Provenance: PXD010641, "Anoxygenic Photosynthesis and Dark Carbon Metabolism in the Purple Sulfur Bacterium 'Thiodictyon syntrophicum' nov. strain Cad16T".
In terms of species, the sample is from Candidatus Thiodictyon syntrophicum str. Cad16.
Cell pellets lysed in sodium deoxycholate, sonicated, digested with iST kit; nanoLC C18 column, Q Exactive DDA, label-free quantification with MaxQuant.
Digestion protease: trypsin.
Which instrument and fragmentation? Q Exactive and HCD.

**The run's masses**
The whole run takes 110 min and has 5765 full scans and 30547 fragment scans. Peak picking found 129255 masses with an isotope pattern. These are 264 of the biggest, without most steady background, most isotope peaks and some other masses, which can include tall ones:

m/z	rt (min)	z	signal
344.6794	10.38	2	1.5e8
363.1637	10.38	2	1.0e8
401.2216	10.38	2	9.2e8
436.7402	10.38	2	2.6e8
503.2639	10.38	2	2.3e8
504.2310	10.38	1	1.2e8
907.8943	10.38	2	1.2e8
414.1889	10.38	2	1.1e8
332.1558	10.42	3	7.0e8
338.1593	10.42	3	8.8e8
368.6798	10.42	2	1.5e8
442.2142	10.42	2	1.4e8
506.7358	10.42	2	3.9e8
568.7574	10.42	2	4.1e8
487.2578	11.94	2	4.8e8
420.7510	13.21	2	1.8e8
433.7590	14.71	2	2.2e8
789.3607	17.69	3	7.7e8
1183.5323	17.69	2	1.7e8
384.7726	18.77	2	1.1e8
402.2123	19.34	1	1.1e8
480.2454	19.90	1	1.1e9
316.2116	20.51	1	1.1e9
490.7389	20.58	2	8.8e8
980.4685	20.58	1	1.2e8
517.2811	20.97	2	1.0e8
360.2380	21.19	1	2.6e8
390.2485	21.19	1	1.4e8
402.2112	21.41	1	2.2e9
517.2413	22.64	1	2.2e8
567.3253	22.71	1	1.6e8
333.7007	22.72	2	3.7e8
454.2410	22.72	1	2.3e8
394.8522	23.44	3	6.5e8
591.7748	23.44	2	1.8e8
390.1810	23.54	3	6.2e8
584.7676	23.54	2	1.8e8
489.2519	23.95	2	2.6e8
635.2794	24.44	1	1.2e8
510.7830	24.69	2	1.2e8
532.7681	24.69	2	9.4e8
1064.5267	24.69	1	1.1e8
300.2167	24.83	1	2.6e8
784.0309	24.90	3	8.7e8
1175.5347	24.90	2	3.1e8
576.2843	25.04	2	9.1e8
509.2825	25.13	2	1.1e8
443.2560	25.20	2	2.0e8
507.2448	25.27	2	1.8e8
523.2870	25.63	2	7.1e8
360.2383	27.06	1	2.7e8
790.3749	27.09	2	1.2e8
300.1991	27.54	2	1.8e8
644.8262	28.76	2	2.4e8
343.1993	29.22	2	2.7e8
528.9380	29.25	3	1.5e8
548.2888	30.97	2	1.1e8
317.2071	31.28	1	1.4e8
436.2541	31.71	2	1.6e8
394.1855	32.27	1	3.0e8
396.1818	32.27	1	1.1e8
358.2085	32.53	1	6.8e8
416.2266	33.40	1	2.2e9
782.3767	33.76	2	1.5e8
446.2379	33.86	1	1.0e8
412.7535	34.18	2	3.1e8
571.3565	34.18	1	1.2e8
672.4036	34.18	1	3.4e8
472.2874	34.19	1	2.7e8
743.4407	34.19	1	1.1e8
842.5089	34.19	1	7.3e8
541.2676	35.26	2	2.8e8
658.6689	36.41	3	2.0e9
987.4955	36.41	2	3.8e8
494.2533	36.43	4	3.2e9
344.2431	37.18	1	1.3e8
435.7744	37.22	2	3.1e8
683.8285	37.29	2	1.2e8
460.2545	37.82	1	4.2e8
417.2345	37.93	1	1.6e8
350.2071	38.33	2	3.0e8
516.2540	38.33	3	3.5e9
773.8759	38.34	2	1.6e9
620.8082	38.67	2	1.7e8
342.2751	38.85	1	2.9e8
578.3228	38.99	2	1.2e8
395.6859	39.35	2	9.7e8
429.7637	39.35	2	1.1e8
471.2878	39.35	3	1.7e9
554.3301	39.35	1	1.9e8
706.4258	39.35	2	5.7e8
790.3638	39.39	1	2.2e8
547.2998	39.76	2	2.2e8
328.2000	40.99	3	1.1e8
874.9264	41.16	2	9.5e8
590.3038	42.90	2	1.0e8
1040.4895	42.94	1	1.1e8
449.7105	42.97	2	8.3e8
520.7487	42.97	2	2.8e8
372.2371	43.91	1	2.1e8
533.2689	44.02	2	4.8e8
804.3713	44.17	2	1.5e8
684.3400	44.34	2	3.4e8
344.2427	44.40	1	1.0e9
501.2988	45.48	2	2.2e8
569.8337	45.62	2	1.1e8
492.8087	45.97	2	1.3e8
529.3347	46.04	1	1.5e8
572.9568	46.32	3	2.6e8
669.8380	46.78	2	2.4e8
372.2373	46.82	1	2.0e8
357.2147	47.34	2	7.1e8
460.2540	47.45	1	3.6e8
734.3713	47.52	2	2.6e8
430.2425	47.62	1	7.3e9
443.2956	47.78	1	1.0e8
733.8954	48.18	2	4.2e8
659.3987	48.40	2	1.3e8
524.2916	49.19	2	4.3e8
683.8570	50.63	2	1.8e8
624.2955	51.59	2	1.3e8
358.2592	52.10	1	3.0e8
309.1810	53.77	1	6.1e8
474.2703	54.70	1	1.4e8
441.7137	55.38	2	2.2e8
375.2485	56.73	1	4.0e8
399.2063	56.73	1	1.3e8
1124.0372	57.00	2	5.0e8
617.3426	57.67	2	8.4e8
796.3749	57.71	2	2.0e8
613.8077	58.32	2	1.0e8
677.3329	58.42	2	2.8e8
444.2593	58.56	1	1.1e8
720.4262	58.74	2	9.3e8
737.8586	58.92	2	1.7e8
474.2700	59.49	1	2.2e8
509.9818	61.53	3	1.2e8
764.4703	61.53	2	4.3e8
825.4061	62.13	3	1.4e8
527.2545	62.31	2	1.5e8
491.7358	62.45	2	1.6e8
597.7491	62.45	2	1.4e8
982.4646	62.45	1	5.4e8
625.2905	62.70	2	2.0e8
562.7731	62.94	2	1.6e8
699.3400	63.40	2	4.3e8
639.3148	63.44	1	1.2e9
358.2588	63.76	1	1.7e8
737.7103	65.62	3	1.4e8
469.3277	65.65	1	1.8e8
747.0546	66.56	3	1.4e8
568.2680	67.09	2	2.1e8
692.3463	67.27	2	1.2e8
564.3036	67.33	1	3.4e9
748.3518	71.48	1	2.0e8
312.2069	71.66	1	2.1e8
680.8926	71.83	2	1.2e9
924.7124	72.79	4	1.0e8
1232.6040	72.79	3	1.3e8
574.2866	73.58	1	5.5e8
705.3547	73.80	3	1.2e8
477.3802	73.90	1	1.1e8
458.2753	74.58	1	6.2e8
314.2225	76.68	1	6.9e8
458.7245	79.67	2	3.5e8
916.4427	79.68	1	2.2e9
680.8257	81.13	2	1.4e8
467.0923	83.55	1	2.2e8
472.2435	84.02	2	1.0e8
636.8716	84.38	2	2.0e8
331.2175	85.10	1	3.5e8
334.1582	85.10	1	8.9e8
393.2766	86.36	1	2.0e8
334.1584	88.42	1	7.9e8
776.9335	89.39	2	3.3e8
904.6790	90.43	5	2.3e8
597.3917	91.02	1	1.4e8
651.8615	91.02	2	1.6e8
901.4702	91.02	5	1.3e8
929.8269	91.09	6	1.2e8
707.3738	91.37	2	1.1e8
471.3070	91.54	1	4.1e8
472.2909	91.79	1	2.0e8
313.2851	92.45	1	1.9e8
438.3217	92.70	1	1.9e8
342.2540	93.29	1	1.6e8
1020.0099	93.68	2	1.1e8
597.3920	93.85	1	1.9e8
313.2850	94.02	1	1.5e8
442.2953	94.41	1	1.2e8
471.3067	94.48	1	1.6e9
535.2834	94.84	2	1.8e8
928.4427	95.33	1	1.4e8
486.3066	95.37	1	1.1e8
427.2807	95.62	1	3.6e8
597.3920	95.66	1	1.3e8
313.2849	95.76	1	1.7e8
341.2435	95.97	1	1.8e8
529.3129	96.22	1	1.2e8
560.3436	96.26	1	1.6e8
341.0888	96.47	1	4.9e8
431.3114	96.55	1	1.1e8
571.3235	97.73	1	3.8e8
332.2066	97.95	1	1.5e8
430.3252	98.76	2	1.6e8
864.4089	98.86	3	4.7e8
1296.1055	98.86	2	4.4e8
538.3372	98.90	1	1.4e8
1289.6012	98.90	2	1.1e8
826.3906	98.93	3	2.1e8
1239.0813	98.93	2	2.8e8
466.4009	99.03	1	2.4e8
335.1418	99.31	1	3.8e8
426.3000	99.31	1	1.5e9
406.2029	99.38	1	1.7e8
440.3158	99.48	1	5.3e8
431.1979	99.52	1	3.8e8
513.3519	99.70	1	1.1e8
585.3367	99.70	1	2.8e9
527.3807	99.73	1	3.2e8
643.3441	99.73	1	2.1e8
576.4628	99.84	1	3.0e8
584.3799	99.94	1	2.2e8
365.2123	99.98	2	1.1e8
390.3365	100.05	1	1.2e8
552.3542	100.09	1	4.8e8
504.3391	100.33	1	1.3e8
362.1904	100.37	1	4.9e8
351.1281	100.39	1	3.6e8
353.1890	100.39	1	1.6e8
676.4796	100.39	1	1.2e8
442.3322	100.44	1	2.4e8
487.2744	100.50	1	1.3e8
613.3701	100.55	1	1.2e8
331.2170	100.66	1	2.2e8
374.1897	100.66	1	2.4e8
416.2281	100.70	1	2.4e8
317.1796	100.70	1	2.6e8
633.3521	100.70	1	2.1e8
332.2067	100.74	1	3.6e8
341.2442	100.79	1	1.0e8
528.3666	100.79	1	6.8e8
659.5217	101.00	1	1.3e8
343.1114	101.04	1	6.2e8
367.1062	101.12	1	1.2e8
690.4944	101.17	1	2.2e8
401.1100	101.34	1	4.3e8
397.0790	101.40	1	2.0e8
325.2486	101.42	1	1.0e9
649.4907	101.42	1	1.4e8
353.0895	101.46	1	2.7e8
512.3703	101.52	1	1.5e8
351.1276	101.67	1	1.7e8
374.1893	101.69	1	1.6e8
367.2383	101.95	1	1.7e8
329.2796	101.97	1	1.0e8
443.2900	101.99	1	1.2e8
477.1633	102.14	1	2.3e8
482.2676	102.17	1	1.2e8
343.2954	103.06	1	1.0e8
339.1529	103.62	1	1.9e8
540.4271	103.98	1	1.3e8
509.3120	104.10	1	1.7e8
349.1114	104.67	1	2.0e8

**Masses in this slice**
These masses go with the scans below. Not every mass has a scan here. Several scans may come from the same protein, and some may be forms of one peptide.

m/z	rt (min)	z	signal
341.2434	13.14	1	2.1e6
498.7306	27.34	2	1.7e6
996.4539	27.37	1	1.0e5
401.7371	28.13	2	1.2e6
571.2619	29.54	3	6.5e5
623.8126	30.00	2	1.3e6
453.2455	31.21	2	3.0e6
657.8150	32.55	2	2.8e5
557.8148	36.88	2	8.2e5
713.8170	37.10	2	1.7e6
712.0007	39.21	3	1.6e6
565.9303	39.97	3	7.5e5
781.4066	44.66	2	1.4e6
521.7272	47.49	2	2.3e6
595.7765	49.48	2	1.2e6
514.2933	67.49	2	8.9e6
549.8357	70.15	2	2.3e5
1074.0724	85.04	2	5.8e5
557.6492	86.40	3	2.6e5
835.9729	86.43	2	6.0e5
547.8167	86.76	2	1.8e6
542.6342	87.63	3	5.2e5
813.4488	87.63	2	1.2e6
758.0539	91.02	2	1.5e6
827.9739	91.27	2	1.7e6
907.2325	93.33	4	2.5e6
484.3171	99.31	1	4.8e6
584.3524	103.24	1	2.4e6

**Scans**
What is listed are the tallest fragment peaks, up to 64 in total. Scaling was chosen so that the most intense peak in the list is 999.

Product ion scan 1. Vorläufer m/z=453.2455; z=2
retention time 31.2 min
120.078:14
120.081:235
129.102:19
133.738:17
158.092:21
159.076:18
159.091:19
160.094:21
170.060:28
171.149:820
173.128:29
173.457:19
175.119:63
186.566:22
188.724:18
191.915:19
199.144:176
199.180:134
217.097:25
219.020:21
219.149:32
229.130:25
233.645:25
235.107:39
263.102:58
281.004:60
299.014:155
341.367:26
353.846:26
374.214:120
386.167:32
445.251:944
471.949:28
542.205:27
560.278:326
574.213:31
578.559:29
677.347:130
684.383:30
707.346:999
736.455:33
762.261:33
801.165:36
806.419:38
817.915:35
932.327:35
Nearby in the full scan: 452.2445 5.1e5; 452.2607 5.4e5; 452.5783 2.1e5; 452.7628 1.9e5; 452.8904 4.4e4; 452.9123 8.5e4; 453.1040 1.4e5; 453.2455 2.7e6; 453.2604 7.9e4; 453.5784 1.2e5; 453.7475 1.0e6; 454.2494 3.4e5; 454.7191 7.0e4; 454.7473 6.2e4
Proposed peptide: VVFDAGAAR (near certain)
Assigned peaks: 707.346 -> y7, 445.251 -> y5, 171.149 -> a2, 560.278 -> y6, 120.081 -> imm. F, 199.144 -> b2, 374.214 -> y4, 175.119 -> y1, 263.102 -> int(FD), 235.107 -> int(FD-CO), 806.419 -> y8, 229.130 -> y2-NH3, 158.092 -> y1-NH3

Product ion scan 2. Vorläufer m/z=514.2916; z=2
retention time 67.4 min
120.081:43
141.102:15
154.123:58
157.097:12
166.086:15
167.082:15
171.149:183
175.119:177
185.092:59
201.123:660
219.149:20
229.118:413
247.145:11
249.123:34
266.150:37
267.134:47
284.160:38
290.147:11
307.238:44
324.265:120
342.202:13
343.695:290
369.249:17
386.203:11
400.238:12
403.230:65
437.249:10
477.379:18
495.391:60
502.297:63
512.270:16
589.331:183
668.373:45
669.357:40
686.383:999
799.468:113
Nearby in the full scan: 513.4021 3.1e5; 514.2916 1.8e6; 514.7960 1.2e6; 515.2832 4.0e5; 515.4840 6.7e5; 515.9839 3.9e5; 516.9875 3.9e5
Proposed peptide: DIIPSVIDR (near certain)
Assigned peaks: 686.383 -> y6, 201.123 -> a2, 229.118 -> b2, 343.695 -> y6++, 589.331 -> y5, 175.119 -> y1, 799.468 -> y7, 403.230 -> y3, 502.297 -> y4, 185.092 -> int(PS), 668.373 -> y6-H2O, 669.357 -> y6-NH3, 284.160 -> int(PSV), 266.150 -> int(PSV-H2O), 512.270 -> int(PSVID), 167.082 -> int(PS-H2O), 342.202 -> b3, 157.097 -> int(PS-CO), 400.238 -> y7++, 290.147 -> y2, 386.203 -> y3-NH3

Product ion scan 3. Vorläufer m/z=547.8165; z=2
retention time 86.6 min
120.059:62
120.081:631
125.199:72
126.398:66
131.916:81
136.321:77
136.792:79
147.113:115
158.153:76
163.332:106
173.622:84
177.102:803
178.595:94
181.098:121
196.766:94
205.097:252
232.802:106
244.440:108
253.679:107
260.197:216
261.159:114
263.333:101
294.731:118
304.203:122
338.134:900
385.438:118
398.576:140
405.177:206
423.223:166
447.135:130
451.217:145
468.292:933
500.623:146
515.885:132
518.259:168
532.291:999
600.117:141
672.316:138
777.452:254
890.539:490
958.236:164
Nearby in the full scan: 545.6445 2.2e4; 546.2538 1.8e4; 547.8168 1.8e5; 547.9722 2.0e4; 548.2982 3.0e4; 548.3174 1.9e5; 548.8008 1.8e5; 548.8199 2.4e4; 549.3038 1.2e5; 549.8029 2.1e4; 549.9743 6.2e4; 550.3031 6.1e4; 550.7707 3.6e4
Proposed peptide: GFLFEQLIK (very likely)
Assigned peaks: 177.102 -> a2, 120.081 -> imm. F, 890.539 -> y7, 777.452 -> y6, 205.097 -> b2, 260.197 -> y2, 405.177 -> int(FEQ), 518.259 -> int(LFEQ), 147.113 -> y1

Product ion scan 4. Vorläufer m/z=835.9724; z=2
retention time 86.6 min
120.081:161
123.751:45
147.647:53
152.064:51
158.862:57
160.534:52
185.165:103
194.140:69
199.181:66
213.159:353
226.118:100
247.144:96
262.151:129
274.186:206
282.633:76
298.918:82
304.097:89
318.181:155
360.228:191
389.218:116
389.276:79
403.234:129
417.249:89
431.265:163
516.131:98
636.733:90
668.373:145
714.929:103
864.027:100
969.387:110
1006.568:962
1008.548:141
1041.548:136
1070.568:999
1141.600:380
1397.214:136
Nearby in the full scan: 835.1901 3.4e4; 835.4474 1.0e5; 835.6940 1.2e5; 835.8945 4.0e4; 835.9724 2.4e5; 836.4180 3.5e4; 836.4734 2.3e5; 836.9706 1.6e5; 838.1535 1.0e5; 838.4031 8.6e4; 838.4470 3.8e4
Proposed peptide: VLFVAAPQLPM(ox)VDVR (very likely)
Assigned peaks: 1070.568 -> y9, 1006.568 -> y9-CH4SO, 1141.600 -> y10, 213.159 -> b2, 274.186 -> y2, 360.228 -> b3, 431.265 -> int(LFVA), 120.081 -> imm. F, 318.181 -> int(FVA), 668.373 -> y6-CH4SO, 389.218 -> y3, 185.165 -> a2, 226.118 -> int(PQ), 247.144 -> int(FV)

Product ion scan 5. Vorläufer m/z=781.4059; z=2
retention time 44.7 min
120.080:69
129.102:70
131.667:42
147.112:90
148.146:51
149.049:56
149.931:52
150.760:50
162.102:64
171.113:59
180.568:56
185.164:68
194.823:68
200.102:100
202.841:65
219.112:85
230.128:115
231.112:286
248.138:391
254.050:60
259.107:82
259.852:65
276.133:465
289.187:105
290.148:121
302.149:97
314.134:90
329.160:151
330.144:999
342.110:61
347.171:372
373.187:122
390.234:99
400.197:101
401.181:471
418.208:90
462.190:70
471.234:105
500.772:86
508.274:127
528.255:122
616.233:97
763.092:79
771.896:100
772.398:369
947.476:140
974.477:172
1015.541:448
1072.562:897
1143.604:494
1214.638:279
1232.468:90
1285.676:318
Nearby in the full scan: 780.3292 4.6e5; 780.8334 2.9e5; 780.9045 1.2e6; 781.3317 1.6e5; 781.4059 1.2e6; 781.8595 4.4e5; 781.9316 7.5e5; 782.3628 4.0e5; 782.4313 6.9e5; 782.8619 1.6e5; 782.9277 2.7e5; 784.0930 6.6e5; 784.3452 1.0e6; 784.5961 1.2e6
Proposed peptide: QFAAAGPTDAQLTAAK picked at isotope +1 (near certain)
Assigned peaks: 330.144 -> b3-NH3, 1072.562 -> y11, 1143.604 -> y12, 401.181 -> b4-NH3, 276.133 -> b2, 1015.541 -> y10, 248.138 -> a2, 347.171 -> b3, 772.398 -> precursor-H2O++ isotope, 1285.676 -> y14, 1214.638 -> y13, 329.160 -> b3-H2O, 508.274 -> y10++, 528.255 -> b6-H2O, 290.148 -> int(FAA), 289.187 -> y3, 471.234 -> b5-H2O, 400.197 -> b4-H2O, 771.896 -> precursor-H2O++, 200.102 -> int(AQ), 390.234 -> y4, 314.134 -> int(PTD), 418.208 -> b4, 147.112 -> y1, 219.112 -> int(FA), 259.107 -> b2-NH3, 129.102 -> y1-H2O, 120.080 -> imm. F

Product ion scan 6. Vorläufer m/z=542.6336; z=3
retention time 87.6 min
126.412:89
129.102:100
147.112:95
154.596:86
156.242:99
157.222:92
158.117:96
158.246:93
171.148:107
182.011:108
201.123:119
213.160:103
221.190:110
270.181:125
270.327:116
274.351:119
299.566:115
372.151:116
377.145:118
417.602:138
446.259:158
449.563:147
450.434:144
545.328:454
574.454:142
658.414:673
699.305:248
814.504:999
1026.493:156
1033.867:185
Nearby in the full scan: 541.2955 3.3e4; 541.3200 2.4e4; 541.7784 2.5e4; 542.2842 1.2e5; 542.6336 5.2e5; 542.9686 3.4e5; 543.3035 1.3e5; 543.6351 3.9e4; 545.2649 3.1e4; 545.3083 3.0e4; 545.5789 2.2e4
Proposed peptide: NEQAGQALGVLVDALK (very likely)
Assigned peaks: 814.504 -> y8, 658.414 -> y6, 545.328 -> y5, 699.305 -> b7, 446.259 -> y4, 270.181 -> int(LGV), 372.151 -> b3, 213.160 -> int(VL), 129.102 -> y1-H2O, 147.112 -> y1

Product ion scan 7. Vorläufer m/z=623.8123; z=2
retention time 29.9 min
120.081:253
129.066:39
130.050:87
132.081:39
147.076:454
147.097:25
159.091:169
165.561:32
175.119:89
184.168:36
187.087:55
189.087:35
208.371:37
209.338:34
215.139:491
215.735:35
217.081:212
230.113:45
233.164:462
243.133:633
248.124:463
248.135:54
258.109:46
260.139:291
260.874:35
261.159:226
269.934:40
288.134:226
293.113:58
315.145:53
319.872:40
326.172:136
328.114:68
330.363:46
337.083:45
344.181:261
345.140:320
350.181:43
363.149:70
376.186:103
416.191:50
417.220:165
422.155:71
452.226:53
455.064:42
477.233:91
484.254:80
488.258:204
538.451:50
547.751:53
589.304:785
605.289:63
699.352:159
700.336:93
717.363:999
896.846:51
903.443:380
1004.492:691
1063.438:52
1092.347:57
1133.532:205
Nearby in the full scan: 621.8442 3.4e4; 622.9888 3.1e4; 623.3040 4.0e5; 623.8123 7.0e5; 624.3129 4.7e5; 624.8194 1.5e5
Proposed peptide: IETWQTANGAR (near certain)
Assigned peaks: 717.363 -> y7, 589.304 -> y6, 1004.492 -> y9, 243.133 -> b2, 215.139 -> a2, 903.443 -> y8, 260.139 -> int(TW-CO), 344.181 -> b3, 288.134 -> int(TW), 1133.532 -> y10, 488.258 -> y5, 159.091 -> imm. W, 417.220 -> y4, 699.352 -> y7-H2O, 326.172 -> b3-H2O, 700.336 -> y7-NH3, 175.119 -> y1, 315.145 -> int(WQ), 452.226 -> y8++, 416.191 -> int(TWQ), 230.113 -> int(QT), 350.181 -> y7-H2O++, 129.066 -> int(GA)

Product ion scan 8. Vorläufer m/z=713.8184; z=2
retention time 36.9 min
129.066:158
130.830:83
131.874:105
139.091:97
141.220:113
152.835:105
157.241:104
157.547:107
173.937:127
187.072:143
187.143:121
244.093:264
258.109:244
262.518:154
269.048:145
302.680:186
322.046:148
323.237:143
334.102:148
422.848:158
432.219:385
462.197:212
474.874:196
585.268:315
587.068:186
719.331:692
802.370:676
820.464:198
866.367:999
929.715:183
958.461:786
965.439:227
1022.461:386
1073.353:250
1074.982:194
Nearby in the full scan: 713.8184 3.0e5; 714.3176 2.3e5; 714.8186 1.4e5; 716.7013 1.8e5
Proposed peptide: AGEFGVM(ox)TADAEGR (near certain)
Assigned peaks: 866.367 -> y8, 958.461 -> y10-CH4SO, 719.331 -> y7, 802.370 -> y8-CH4SO, 1022.461 -> y10, 432.219 -> y4, 585.268 -> y11++, 258.109 -> b3, 965.439 -> y9, 462.197 -> b5, 129.066 -> b2, 187.072 -> int(GE)

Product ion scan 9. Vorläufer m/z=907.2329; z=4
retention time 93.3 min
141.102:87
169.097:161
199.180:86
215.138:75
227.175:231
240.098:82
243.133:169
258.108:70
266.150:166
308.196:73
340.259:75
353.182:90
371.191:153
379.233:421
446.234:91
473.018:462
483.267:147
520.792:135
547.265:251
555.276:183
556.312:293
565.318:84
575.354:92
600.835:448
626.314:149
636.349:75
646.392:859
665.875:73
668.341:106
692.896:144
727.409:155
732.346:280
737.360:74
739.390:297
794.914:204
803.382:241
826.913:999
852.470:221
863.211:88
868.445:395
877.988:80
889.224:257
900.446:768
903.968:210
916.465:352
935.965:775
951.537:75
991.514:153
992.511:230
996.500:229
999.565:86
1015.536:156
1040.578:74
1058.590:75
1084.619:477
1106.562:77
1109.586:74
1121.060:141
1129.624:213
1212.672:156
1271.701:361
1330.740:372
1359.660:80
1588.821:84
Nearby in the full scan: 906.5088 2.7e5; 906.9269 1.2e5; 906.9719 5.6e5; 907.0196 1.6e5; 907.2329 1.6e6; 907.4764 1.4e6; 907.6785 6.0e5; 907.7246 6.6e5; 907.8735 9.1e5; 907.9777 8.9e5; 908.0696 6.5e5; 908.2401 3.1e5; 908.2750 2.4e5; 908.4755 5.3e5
Proposed peptide: APPLPAVPDLSAAALEQLAFPSSQTHVLAGQPGM(ox)AR picked at isotope +1 (very likely)
Assigned peaks: 826.913 -> y16++, 646.392 -> b7, 935.965 -> y18++, 900.446 -> y17++, 379.233 -> b4, 868.445 -> y17-CH4SO++, 1271.701 -> b14, 916.465 -> y9, 732.346 -> y7, 547.265 -> y5, 803.382 -> y8, 992.511 -> y19++, 852.470 -> y9-CH4SO, 1129.624 -> b12, 903.968 -> y18-CH4SO++, 794.914 -> y16-CH4SO++, 555.276 -> int(PDLSAA), 243.133 -> int(LE), 266.150 -> b3, 169.097 -> b2, 1015.536 -> y10, 371.191 -> int(LEQ), 483.267 -> y5-CH4SO, 1121.060 -> y21++, 575.354 -> int(PPLPAV), 353.182 -> int(LEQ-H2O), 141.102 -> a2, 1588.821 -> y16-CH4SO, 240.098 -> int(EQ-H2O), 215.138 -> int(LE-CO), 951.537 -> y10-CH4SO, 1058.590 -> b11, 1040.578 -> b11-H2O, 308.196 -> int(PPL), 258.108 -> int(EQ)

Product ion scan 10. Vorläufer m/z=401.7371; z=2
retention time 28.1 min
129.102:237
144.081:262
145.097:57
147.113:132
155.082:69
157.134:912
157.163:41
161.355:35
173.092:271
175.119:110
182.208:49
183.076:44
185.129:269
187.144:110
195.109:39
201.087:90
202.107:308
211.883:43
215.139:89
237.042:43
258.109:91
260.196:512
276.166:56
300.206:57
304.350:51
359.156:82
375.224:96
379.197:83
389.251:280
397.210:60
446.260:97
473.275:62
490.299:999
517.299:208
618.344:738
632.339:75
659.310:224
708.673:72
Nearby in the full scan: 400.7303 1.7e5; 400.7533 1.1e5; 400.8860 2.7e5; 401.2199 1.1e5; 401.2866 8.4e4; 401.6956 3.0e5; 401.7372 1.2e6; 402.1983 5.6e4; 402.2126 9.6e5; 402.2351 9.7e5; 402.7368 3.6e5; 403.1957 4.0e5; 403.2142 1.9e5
Proposed peptide: ALTAADLK (near certain)
Assigned peaks: 157.134 -> a2, 618.344 -> y6, 260.196 -> y2, 173.092 -> int(TA), 185.129 -> b2, 129.102 -> y1-H2O, 517.299 -> y5, 147.113 -> y1, 187.144 -> int(LT-CO), 446.260 -> y4, 375.224 -> y3, 258.109 -> int(AAD), 215.139 -> int(LT), 359.156 -> int(TAAD), 155.082 -> int(TA-H2O), 145.097 -> int(TA-CO)

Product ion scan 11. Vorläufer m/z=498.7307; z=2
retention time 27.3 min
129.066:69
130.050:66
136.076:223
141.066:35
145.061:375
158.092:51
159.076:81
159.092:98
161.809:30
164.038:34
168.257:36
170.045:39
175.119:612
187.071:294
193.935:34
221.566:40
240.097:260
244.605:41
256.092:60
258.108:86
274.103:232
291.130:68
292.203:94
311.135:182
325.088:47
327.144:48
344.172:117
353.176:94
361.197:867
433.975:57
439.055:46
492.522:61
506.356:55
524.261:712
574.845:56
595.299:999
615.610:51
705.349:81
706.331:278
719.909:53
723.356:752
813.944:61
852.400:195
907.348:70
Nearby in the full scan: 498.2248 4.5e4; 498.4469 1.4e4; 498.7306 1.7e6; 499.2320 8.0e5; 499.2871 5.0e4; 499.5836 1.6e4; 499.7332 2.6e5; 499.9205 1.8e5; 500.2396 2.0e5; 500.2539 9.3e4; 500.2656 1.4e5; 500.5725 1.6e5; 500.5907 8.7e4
Proposed peptide: SGEQAYWR (near certain)
Assigned peaks: 595.299 -> y4, 361.197 -> y2, 723.356 -> y5, 524.261 -> y3, 175.119 -> y1, 145.061 -> b2, 187.071 -> int(GE), 706.331 -> y5-NH3, 240.097 -> int(EQ-H2O), 274.103 -> b3, 136.076 -> imm. Y, 852.400 -> y6, 344.172 -> y2-NH3, 159.092 -> imm. W, 258.108 -> int(EQ), 159.076 -> int(GE-CO), 256.092 -> b3-H2O, 158.092 -> y1-NH3

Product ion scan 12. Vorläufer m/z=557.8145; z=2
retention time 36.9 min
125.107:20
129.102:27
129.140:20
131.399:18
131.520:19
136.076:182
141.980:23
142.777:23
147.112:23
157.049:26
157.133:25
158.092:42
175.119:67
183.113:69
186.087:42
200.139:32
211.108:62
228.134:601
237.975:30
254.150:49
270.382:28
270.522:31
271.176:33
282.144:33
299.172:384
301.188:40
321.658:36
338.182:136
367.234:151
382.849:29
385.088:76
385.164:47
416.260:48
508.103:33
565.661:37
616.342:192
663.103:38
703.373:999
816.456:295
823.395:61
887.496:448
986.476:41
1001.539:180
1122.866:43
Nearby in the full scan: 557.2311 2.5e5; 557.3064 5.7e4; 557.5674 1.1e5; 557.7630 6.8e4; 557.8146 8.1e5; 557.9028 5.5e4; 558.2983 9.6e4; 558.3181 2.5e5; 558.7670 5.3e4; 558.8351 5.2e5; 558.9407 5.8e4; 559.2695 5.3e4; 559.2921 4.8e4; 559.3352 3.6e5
Proposed peptide: INAISAEQIR (near certain)
Assigned peaks: 703.373 -> y6, 228.134 -> b2, 887.496 -> y8, 299.172 -> b3, 816.456 -> y7, 616.342 -> y5, 1001.539 -> y9, 175.119 -> y1, 211.108 -> b2-NH3, 416.260 -> y3, 158.092 -> y1-NH3, 186.087 -> int(NA), 282.144 -> b3-NH3, 271.176 -> a3, 200.139 -> a2

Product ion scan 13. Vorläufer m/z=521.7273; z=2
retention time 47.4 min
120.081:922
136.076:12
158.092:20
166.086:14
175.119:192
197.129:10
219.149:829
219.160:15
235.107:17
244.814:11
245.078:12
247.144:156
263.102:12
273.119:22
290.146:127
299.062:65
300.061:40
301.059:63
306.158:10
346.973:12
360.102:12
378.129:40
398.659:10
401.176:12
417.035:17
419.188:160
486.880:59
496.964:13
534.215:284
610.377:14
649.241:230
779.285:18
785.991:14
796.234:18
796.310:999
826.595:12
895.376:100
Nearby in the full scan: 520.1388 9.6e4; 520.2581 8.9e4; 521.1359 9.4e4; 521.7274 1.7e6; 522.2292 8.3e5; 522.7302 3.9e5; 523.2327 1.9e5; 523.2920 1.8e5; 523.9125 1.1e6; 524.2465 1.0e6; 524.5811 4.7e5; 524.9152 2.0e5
Proposed peptide: FVFDDEDR (near certain)
Assigned peaks: 796.310 -> y6, 120.081 -> imm. F, 219.149 -> a2, 534.215 -> y4, 649.241 -> y5, 175.119 -> y1, 419.188 -> y3, 247.144 -> b2, 290.146 -> y2, 895.376 -> y7, 378.129 -> int(FDD), 273.119 -> y2-NH3, 158.092 -> y1-NH3, 779.285 -> y6-NH3, 235.107 -> int(FD-CO), 360.102 -> int(DDE), 245.078 -> int(DE), 401.176 -> y3-H2O, 263.102 -> int(FD), 398.659 -> y6++

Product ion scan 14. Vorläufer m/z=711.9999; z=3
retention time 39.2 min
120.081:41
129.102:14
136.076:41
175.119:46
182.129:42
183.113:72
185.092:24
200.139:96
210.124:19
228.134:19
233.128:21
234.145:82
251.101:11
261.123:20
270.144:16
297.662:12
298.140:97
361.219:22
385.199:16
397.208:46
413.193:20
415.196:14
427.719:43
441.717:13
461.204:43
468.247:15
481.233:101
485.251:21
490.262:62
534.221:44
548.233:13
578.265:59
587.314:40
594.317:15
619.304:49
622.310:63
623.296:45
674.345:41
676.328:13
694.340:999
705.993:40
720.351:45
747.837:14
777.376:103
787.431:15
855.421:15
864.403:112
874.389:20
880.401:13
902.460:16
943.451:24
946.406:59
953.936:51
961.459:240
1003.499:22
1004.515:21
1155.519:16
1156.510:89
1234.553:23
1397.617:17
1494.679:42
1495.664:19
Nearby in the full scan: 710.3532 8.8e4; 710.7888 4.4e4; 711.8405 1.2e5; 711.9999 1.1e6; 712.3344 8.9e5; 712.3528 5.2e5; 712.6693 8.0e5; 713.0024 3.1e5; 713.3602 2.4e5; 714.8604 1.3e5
Proposed peptide: QVFGAHPYASDPSGTEESVR (near certain)
Assigned peaks: 961.459 -> y9, 864.403 -> y8, 777.376 -> y7, 481.233 -> y9++, 200.139 -> a2, 1156.510 -> b11-NH3, 622.310 -> b6-H2O, 490.262 -> y4, 578.265 -> b11-H2O++, 953.936 -> y18++, 619.304 -> y5, 175.119 -> y1, 623.296 -> b6-NH3, 720.351 -> y6, 534.221 -> int(PYASD), 1494.679 -> y14, 136.076 -> imm. Y, 120.081 -> imm. F, 705.993 -> precursor-H2O+++, 943.451 -> y9-H2O, 185.092 -> int(PS), 1234.553 -> y12, 361.219 -> y3, 233.128 -> int(PY-CO), 485.251 -> b5-H2O, 261.123 -> int(PY), 413.193 -> int(FGAH), 210.124 -> b2-H2O, 228.134 -> b2, 1397.617 -> y13, 1155.519 -> b11-H2O, 415.196 -> b4-NH3, 747.837 -> y14++, 441.717 -> b8-H2O++, 880.401 -> y17++
Probably co-isolated: GSSSTTDLSPDSLR [z=2] - 587.314 -> y5, 674.345 -> y6, 787.431 -> y7, 902.460 -> y8, 1003.499 -> y9

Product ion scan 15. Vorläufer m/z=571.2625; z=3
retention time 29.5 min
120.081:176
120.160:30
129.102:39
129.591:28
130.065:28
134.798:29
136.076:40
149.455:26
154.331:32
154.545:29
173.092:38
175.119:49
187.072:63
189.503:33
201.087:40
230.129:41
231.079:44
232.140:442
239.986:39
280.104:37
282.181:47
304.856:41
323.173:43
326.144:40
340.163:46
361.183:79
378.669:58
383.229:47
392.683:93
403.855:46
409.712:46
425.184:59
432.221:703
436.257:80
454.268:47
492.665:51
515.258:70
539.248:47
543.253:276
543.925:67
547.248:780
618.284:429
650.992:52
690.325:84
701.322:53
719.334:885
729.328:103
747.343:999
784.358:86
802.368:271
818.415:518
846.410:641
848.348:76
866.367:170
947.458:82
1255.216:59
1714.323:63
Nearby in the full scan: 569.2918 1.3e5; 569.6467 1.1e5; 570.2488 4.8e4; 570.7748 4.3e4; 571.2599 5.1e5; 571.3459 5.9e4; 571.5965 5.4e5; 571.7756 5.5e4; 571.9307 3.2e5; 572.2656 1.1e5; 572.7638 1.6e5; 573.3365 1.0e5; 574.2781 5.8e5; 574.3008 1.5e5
Against scan 8, this peptide measures about 285.14 Da heavier. Recurring here: scan 8's y4, y7 and y8. Moved by the same mass: that scan's b3 to 543.253 (b5 here), b5 to 747.343 (b7 here).
Proposed peptide: ERAGEFGVM(ox)TADAEGR (near certain)
Assigned peaks: 747.343 -> b7, 719.334 -> y7, 547.248 -> y5, 432.221 -> y4, 846.410 -> b8, 818.415 -> a8, 232.140 -> y2, 618.284 -> y6, 543.253 -> b5, 802.368 -> y8-CH4SO, 120.081 -> imm. F, 866.367 -> y8, 729.328 -> b7-H2O, 690.325 -> b6, 361.183 -> y3, 515.258 -> a5, 187.072 -> int(GE), 701.322 -> y7-H2O, 175.119 -> y1, 340.163 -> b3-NH3, 201.087 -> int(AE), 173.092 -> int(TA)

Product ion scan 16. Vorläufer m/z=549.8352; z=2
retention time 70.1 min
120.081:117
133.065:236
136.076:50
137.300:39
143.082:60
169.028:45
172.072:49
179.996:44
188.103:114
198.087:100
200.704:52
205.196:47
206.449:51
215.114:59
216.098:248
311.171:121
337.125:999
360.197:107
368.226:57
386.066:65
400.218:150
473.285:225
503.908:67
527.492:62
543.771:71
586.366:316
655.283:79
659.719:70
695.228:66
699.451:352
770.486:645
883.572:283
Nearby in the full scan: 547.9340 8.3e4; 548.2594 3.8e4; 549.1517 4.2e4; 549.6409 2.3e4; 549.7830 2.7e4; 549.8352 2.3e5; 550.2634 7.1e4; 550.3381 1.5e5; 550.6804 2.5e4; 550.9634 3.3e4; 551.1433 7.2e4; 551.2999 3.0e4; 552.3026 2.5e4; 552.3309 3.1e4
Proposed peptide: NTLALILAGGR (near certain)
Assigned peaks: 770.486 -> y8, 699.451 -> y7, 586.366 -> y6, 883.572 -> y9, 216.098 -> b2, 473.285 -> y5, 400.218 -> b4, 311.171 -> b3-H2O, 188.103 -> a2, 360.197 -> y4, 198.087 -> b2-H2O, 215.114 -> y2-NH3

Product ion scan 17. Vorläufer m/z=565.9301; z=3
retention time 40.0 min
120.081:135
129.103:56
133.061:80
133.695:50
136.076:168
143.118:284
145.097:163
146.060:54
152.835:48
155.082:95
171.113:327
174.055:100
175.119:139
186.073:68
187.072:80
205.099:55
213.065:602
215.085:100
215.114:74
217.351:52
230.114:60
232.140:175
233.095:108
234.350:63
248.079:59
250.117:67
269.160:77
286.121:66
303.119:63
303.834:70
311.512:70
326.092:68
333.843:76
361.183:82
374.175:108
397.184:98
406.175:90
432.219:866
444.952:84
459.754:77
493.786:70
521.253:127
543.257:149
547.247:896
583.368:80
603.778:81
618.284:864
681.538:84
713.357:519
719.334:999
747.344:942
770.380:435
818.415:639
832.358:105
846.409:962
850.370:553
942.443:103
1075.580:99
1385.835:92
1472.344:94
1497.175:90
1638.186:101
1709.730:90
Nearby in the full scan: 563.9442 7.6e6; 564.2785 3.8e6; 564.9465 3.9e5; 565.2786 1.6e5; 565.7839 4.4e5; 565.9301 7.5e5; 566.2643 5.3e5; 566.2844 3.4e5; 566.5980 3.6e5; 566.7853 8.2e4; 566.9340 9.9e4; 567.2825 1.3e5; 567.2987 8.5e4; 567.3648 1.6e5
Against scan 15, this peptide measures about 16.00 Da lighter. The peaks in common include scan 15's b8, y1, y2, y3, y4, y5, y6 and y7. Moved by the same mass: scan 15's y8 to 850.370.
Proposed peptide: ERAGEFGVMTADAEGR (near certain)
Assigned peaks: 719.334 -> y7, 846.409 -> b8, 747.344 -> b7, 547.247 -> y5, 432.219 -> y4, 618.284 -> y6, 818.415 -> a8, 850.370 -> y8, 232.140 -> y2, 543.257 -> b5, 175.119 -> y1, 120.081 -> imm. F, 374.175 -> b7++, 233.095 -> int(MT), 832.358 -> y8-H2O, 215.085 -> int(MT-H2O), 397.184 -> b4-NH3, 361.183 -> y3, 187.072 -> int(GE), 215.114 -> y2-NH3, 205.099 -> int(MT-CO)

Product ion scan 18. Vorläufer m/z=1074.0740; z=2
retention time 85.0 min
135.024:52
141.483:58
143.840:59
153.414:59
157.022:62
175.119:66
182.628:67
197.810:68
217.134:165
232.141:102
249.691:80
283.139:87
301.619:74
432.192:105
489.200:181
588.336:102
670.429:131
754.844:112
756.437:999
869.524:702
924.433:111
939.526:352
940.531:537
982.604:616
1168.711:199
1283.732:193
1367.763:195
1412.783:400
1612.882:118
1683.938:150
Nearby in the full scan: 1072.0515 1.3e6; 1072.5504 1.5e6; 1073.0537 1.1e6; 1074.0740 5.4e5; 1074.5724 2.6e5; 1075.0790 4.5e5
Proposed peptide: VNSYATVEDSVILPNVTIGR (near certain)
Assigned peaks: 756.437 -> y7, 869.524 -> y8, 982.604 -> y9, 1412.783 -> y13, 1168.711 -> y11, 1283.732 -> y12, 1683.938 -> y16, 1612.882 -> y15, 232.141 -> y2, 283.139 -> b3-H2O, 175.119 -> y1

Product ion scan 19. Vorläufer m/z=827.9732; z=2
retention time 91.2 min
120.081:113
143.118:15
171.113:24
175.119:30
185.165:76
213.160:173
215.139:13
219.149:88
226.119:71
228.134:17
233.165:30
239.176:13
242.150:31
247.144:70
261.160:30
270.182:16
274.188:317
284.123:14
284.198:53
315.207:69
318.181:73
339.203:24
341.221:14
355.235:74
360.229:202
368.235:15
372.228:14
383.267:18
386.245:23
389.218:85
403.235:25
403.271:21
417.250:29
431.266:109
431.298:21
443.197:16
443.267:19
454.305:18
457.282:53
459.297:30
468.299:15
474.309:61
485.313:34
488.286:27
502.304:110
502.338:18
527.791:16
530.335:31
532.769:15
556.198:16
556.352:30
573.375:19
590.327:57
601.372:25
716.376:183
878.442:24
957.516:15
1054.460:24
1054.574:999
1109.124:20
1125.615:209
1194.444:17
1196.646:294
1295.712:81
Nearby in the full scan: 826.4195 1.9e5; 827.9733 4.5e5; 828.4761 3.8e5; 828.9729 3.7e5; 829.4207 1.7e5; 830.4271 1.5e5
Relative to scan 4, this peptide measures about 16.00 Da lighter. Shared peaks include scan 4's b2, b3, y2 and y3. Moved by the same mass: scan 4's y9 to 1054.574, y10 to 1125.615.
Proposed peptide: VLFVAAPQLPMVDVR (near certain)
Assigned peaks: 1054.574 -> y9, 274.188 -> y2, 1196.646 -> y11, 1125.615 -> y10, 360.229 -> b3, 716.376 -> y6, 213.160 -> b2, 120.081 -> imm. F, 431.266 -> int(LFVA), 219.149 -> int(FV-CO), 389.218 -> y3, 1295.712 -> y12, 185.165 -> a2, 318.181 -> int(FVA), 226.119 -> int(PQ), 247.144 -> int(FV), 530.335 -> b5, 242.150 -> int(QL), 233.165 -> int(LF-CO), 459.297 -> b4, 261.160 -> int(LF), 175.119 -> y1, 488.286 -> y4, 601.372 -> b6, 171.113 -> int(VA), 339.203 -> int(PQL), 573.375 -> a6, 502.338 -> a5, 527.791 -> y9++, 443.197 -> int(PMVD), 957.516 -> y8, 143.118 -> int(VA-CO)

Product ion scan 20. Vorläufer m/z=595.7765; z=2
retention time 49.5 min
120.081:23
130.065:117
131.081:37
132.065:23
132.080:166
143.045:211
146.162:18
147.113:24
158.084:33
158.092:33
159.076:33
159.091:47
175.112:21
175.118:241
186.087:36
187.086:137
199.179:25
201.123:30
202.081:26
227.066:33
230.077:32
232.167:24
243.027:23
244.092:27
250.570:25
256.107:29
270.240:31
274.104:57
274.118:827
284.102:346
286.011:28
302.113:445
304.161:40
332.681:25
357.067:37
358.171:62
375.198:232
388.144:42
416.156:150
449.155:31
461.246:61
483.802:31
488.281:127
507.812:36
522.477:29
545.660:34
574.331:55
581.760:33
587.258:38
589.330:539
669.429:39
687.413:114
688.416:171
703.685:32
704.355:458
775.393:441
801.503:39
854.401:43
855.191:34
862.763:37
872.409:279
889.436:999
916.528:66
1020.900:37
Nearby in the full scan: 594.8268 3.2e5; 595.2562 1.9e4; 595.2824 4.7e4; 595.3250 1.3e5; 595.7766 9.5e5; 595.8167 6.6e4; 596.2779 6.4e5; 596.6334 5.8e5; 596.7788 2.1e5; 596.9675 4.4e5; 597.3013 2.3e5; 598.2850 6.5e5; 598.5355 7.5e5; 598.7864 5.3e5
Proposed peptide: DWNADTIAER (near certain)
Assigned peaks: 889.436 -> y8, 274.118 -> a2, 589.330 -> y5, 704.355 -> y6, 302.113 -> b2, 775.393 -> y7, 284.102 -> b2-H2O, 872.409 -> y8-NH3, 175.118 -> y1, 375.198 -> y3, 416.156 -> b3, 488.281 -> y4, 358.171 -> y3-NH3, 159.091 -> imm. W, 304.161 -> y2, 587.258 -> precursor-NH3++, 186.087 -> int(NA), 158.092 -> y1-NH3
Probably co-isolated: SANDILLNATR [z=2] - 159.076 -> b2, 388.144 -> b4, 461.246 -> y4, 574.331 -> y5, 687.413 -> y6

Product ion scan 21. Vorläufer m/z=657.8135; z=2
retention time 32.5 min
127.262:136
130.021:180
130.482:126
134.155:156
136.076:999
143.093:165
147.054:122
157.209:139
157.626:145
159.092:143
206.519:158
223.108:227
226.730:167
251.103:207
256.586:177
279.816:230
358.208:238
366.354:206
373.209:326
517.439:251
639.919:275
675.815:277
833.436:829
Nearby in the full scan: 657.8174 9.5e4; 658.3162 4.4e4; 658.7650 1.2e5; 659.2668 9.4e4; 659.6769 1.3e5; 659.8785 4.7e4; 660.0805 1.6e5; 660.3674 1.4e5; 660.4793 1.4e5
Proposed peptide: unidentified

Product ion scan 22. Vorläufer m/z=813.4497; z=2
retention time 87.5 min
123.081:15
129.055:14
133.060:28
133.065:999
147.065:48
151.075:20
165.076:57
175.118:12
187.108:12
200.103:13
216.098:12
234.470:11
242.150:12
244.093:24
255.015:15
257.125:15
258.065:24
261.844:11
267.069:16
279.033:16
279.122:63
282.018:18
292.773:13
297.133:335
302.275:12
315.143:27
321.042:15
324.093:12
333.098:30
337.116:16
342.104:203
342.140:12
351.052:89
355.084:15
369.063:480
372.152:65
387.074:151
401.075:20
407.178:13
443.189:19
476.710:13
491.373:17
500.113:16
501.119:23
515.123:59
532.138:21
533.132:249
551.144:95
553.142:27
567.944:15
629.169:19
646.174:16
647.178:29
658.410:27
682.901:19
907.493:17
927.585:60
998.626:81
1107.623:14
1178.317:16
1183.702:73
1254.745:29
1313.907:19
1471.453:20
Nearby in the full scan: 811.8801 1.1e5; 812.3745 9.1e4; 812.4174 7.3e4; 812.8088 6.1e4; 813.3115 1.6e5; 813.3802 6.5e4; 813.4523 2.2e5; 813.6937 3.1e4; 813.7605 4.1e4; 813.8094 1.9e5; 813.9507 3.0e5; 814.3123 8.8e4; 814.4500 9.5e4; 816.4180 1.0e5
Proposed peptide: NEQAGQALGVLVDALK (very likely)
Assigned peaks: 998.626 -> y10, 1183.702 -> y12, 372.152 -> b3, 927.585 -> y9, 1254.745 -> y13, 658.410 -> y6, 244.093 -> b2, 682.901 -> y14-H2O++, 443.189 -> b4, 216.098 -> a2

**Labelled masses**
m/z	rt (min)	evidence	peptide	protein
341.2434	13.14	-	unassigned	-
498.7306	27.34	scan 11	SGEQAYWR	glgC
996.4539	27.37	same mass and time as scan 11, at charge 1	SGEQAYWR	glgC
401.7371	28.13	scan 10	ALTAADLK	Peptidase M16 (A0A2K8UBH5)
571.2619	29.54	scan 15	ERAGEFGVM(ox)TADAEGR	glgC
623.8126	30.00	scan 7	IETWQTANGAR	Peptidase M16 (A0A2K8UBH5)
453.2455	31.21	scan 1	VVFDAGAAR	Peptidase M16 (A0A2K8UBH5)
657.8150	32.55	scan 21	unassigned	-
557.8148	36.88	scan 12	INAISAEQIR	Peptidase M16 (A0A2K8UBH5)
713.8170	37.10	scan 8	AGEFGVM(ox)TADAEGR	glgC
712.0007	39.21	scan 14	QVFGAHPYASDPSGTEESVR	Peptidase M16 (A0A2K8UBH5)
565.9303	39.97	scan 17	ERAGEFGVMTADAEGR	glgC
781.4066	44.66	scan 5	QFAAAGPTDAQLTAAK picked at isotope +1	Peptidase M16 (A0A2K8UBH5)
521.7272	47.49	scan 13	FVFDDEDR	glgC
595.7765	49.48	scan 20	DWNADTIAER	Peptidase M16 (A0A2K8UBH5)
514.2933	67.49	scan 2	DIIPSVIDR	glgC
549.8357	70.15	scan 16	NTLALILAGGR	glgC
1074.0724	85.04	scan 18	VNSYATVEDSVILPNVTIGR	glgC
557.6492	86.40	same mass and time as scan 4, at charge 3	VLFVAAPQLPM(ox)VDVR	Peptidase M16 (A0A2K8UBH5)
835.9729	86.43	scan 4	VLFVAAPQLPM(ox)VDVR	Peptidase M16 (A0A2K8UBH5)
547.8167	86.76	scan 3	GFLFEQLIK	glgC
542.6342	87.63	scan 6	NEQAGQALGVLVDALK	Peptidase M16 (A0A2K8UBH5)
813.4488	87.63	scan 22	NEQAGQALGVLVDALK	Peptidase M16 (A0A2K8UBH5)
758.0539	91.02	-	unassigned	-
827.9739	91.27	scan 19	VLFVAAPQLPMVDVR	Peptidase M16 (A0A2K8UBH5)
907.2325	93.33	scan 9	APPLPAVPDLSAAALEQLAFPSSQTHVLAGQPGM(ox)AR picked at isotope +1	Peptidase M16 (A0A2K8UBH5)
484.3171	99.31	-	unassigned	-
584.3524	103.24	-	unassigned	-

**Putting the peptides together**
- Scans 1, 4, 5, 6, 7, 9, 10, 12, 14, 19, 20 and 22: 10 peptides of Peptidase M16 (THSYN_19615, A0A2K8UBH5, Candidatus Thiodictyon). These scans cover residues 74-108, 129-138, 218-245, 287-322, 381-412 and 453-462 of its 501 residues.
- Scans 2, 3, 8, 11, 13, 15, 16, 17 and 18: 8 peptides of Glucose-1-phosphate adenylyltransferase (glgC, A0A2K8U2K0, Candidatus Thiodictyon). These scans cover residues 15-25, 169-184, 217-225, 239-247, 260-267, 310-317 and 348-367 of its 423 residues.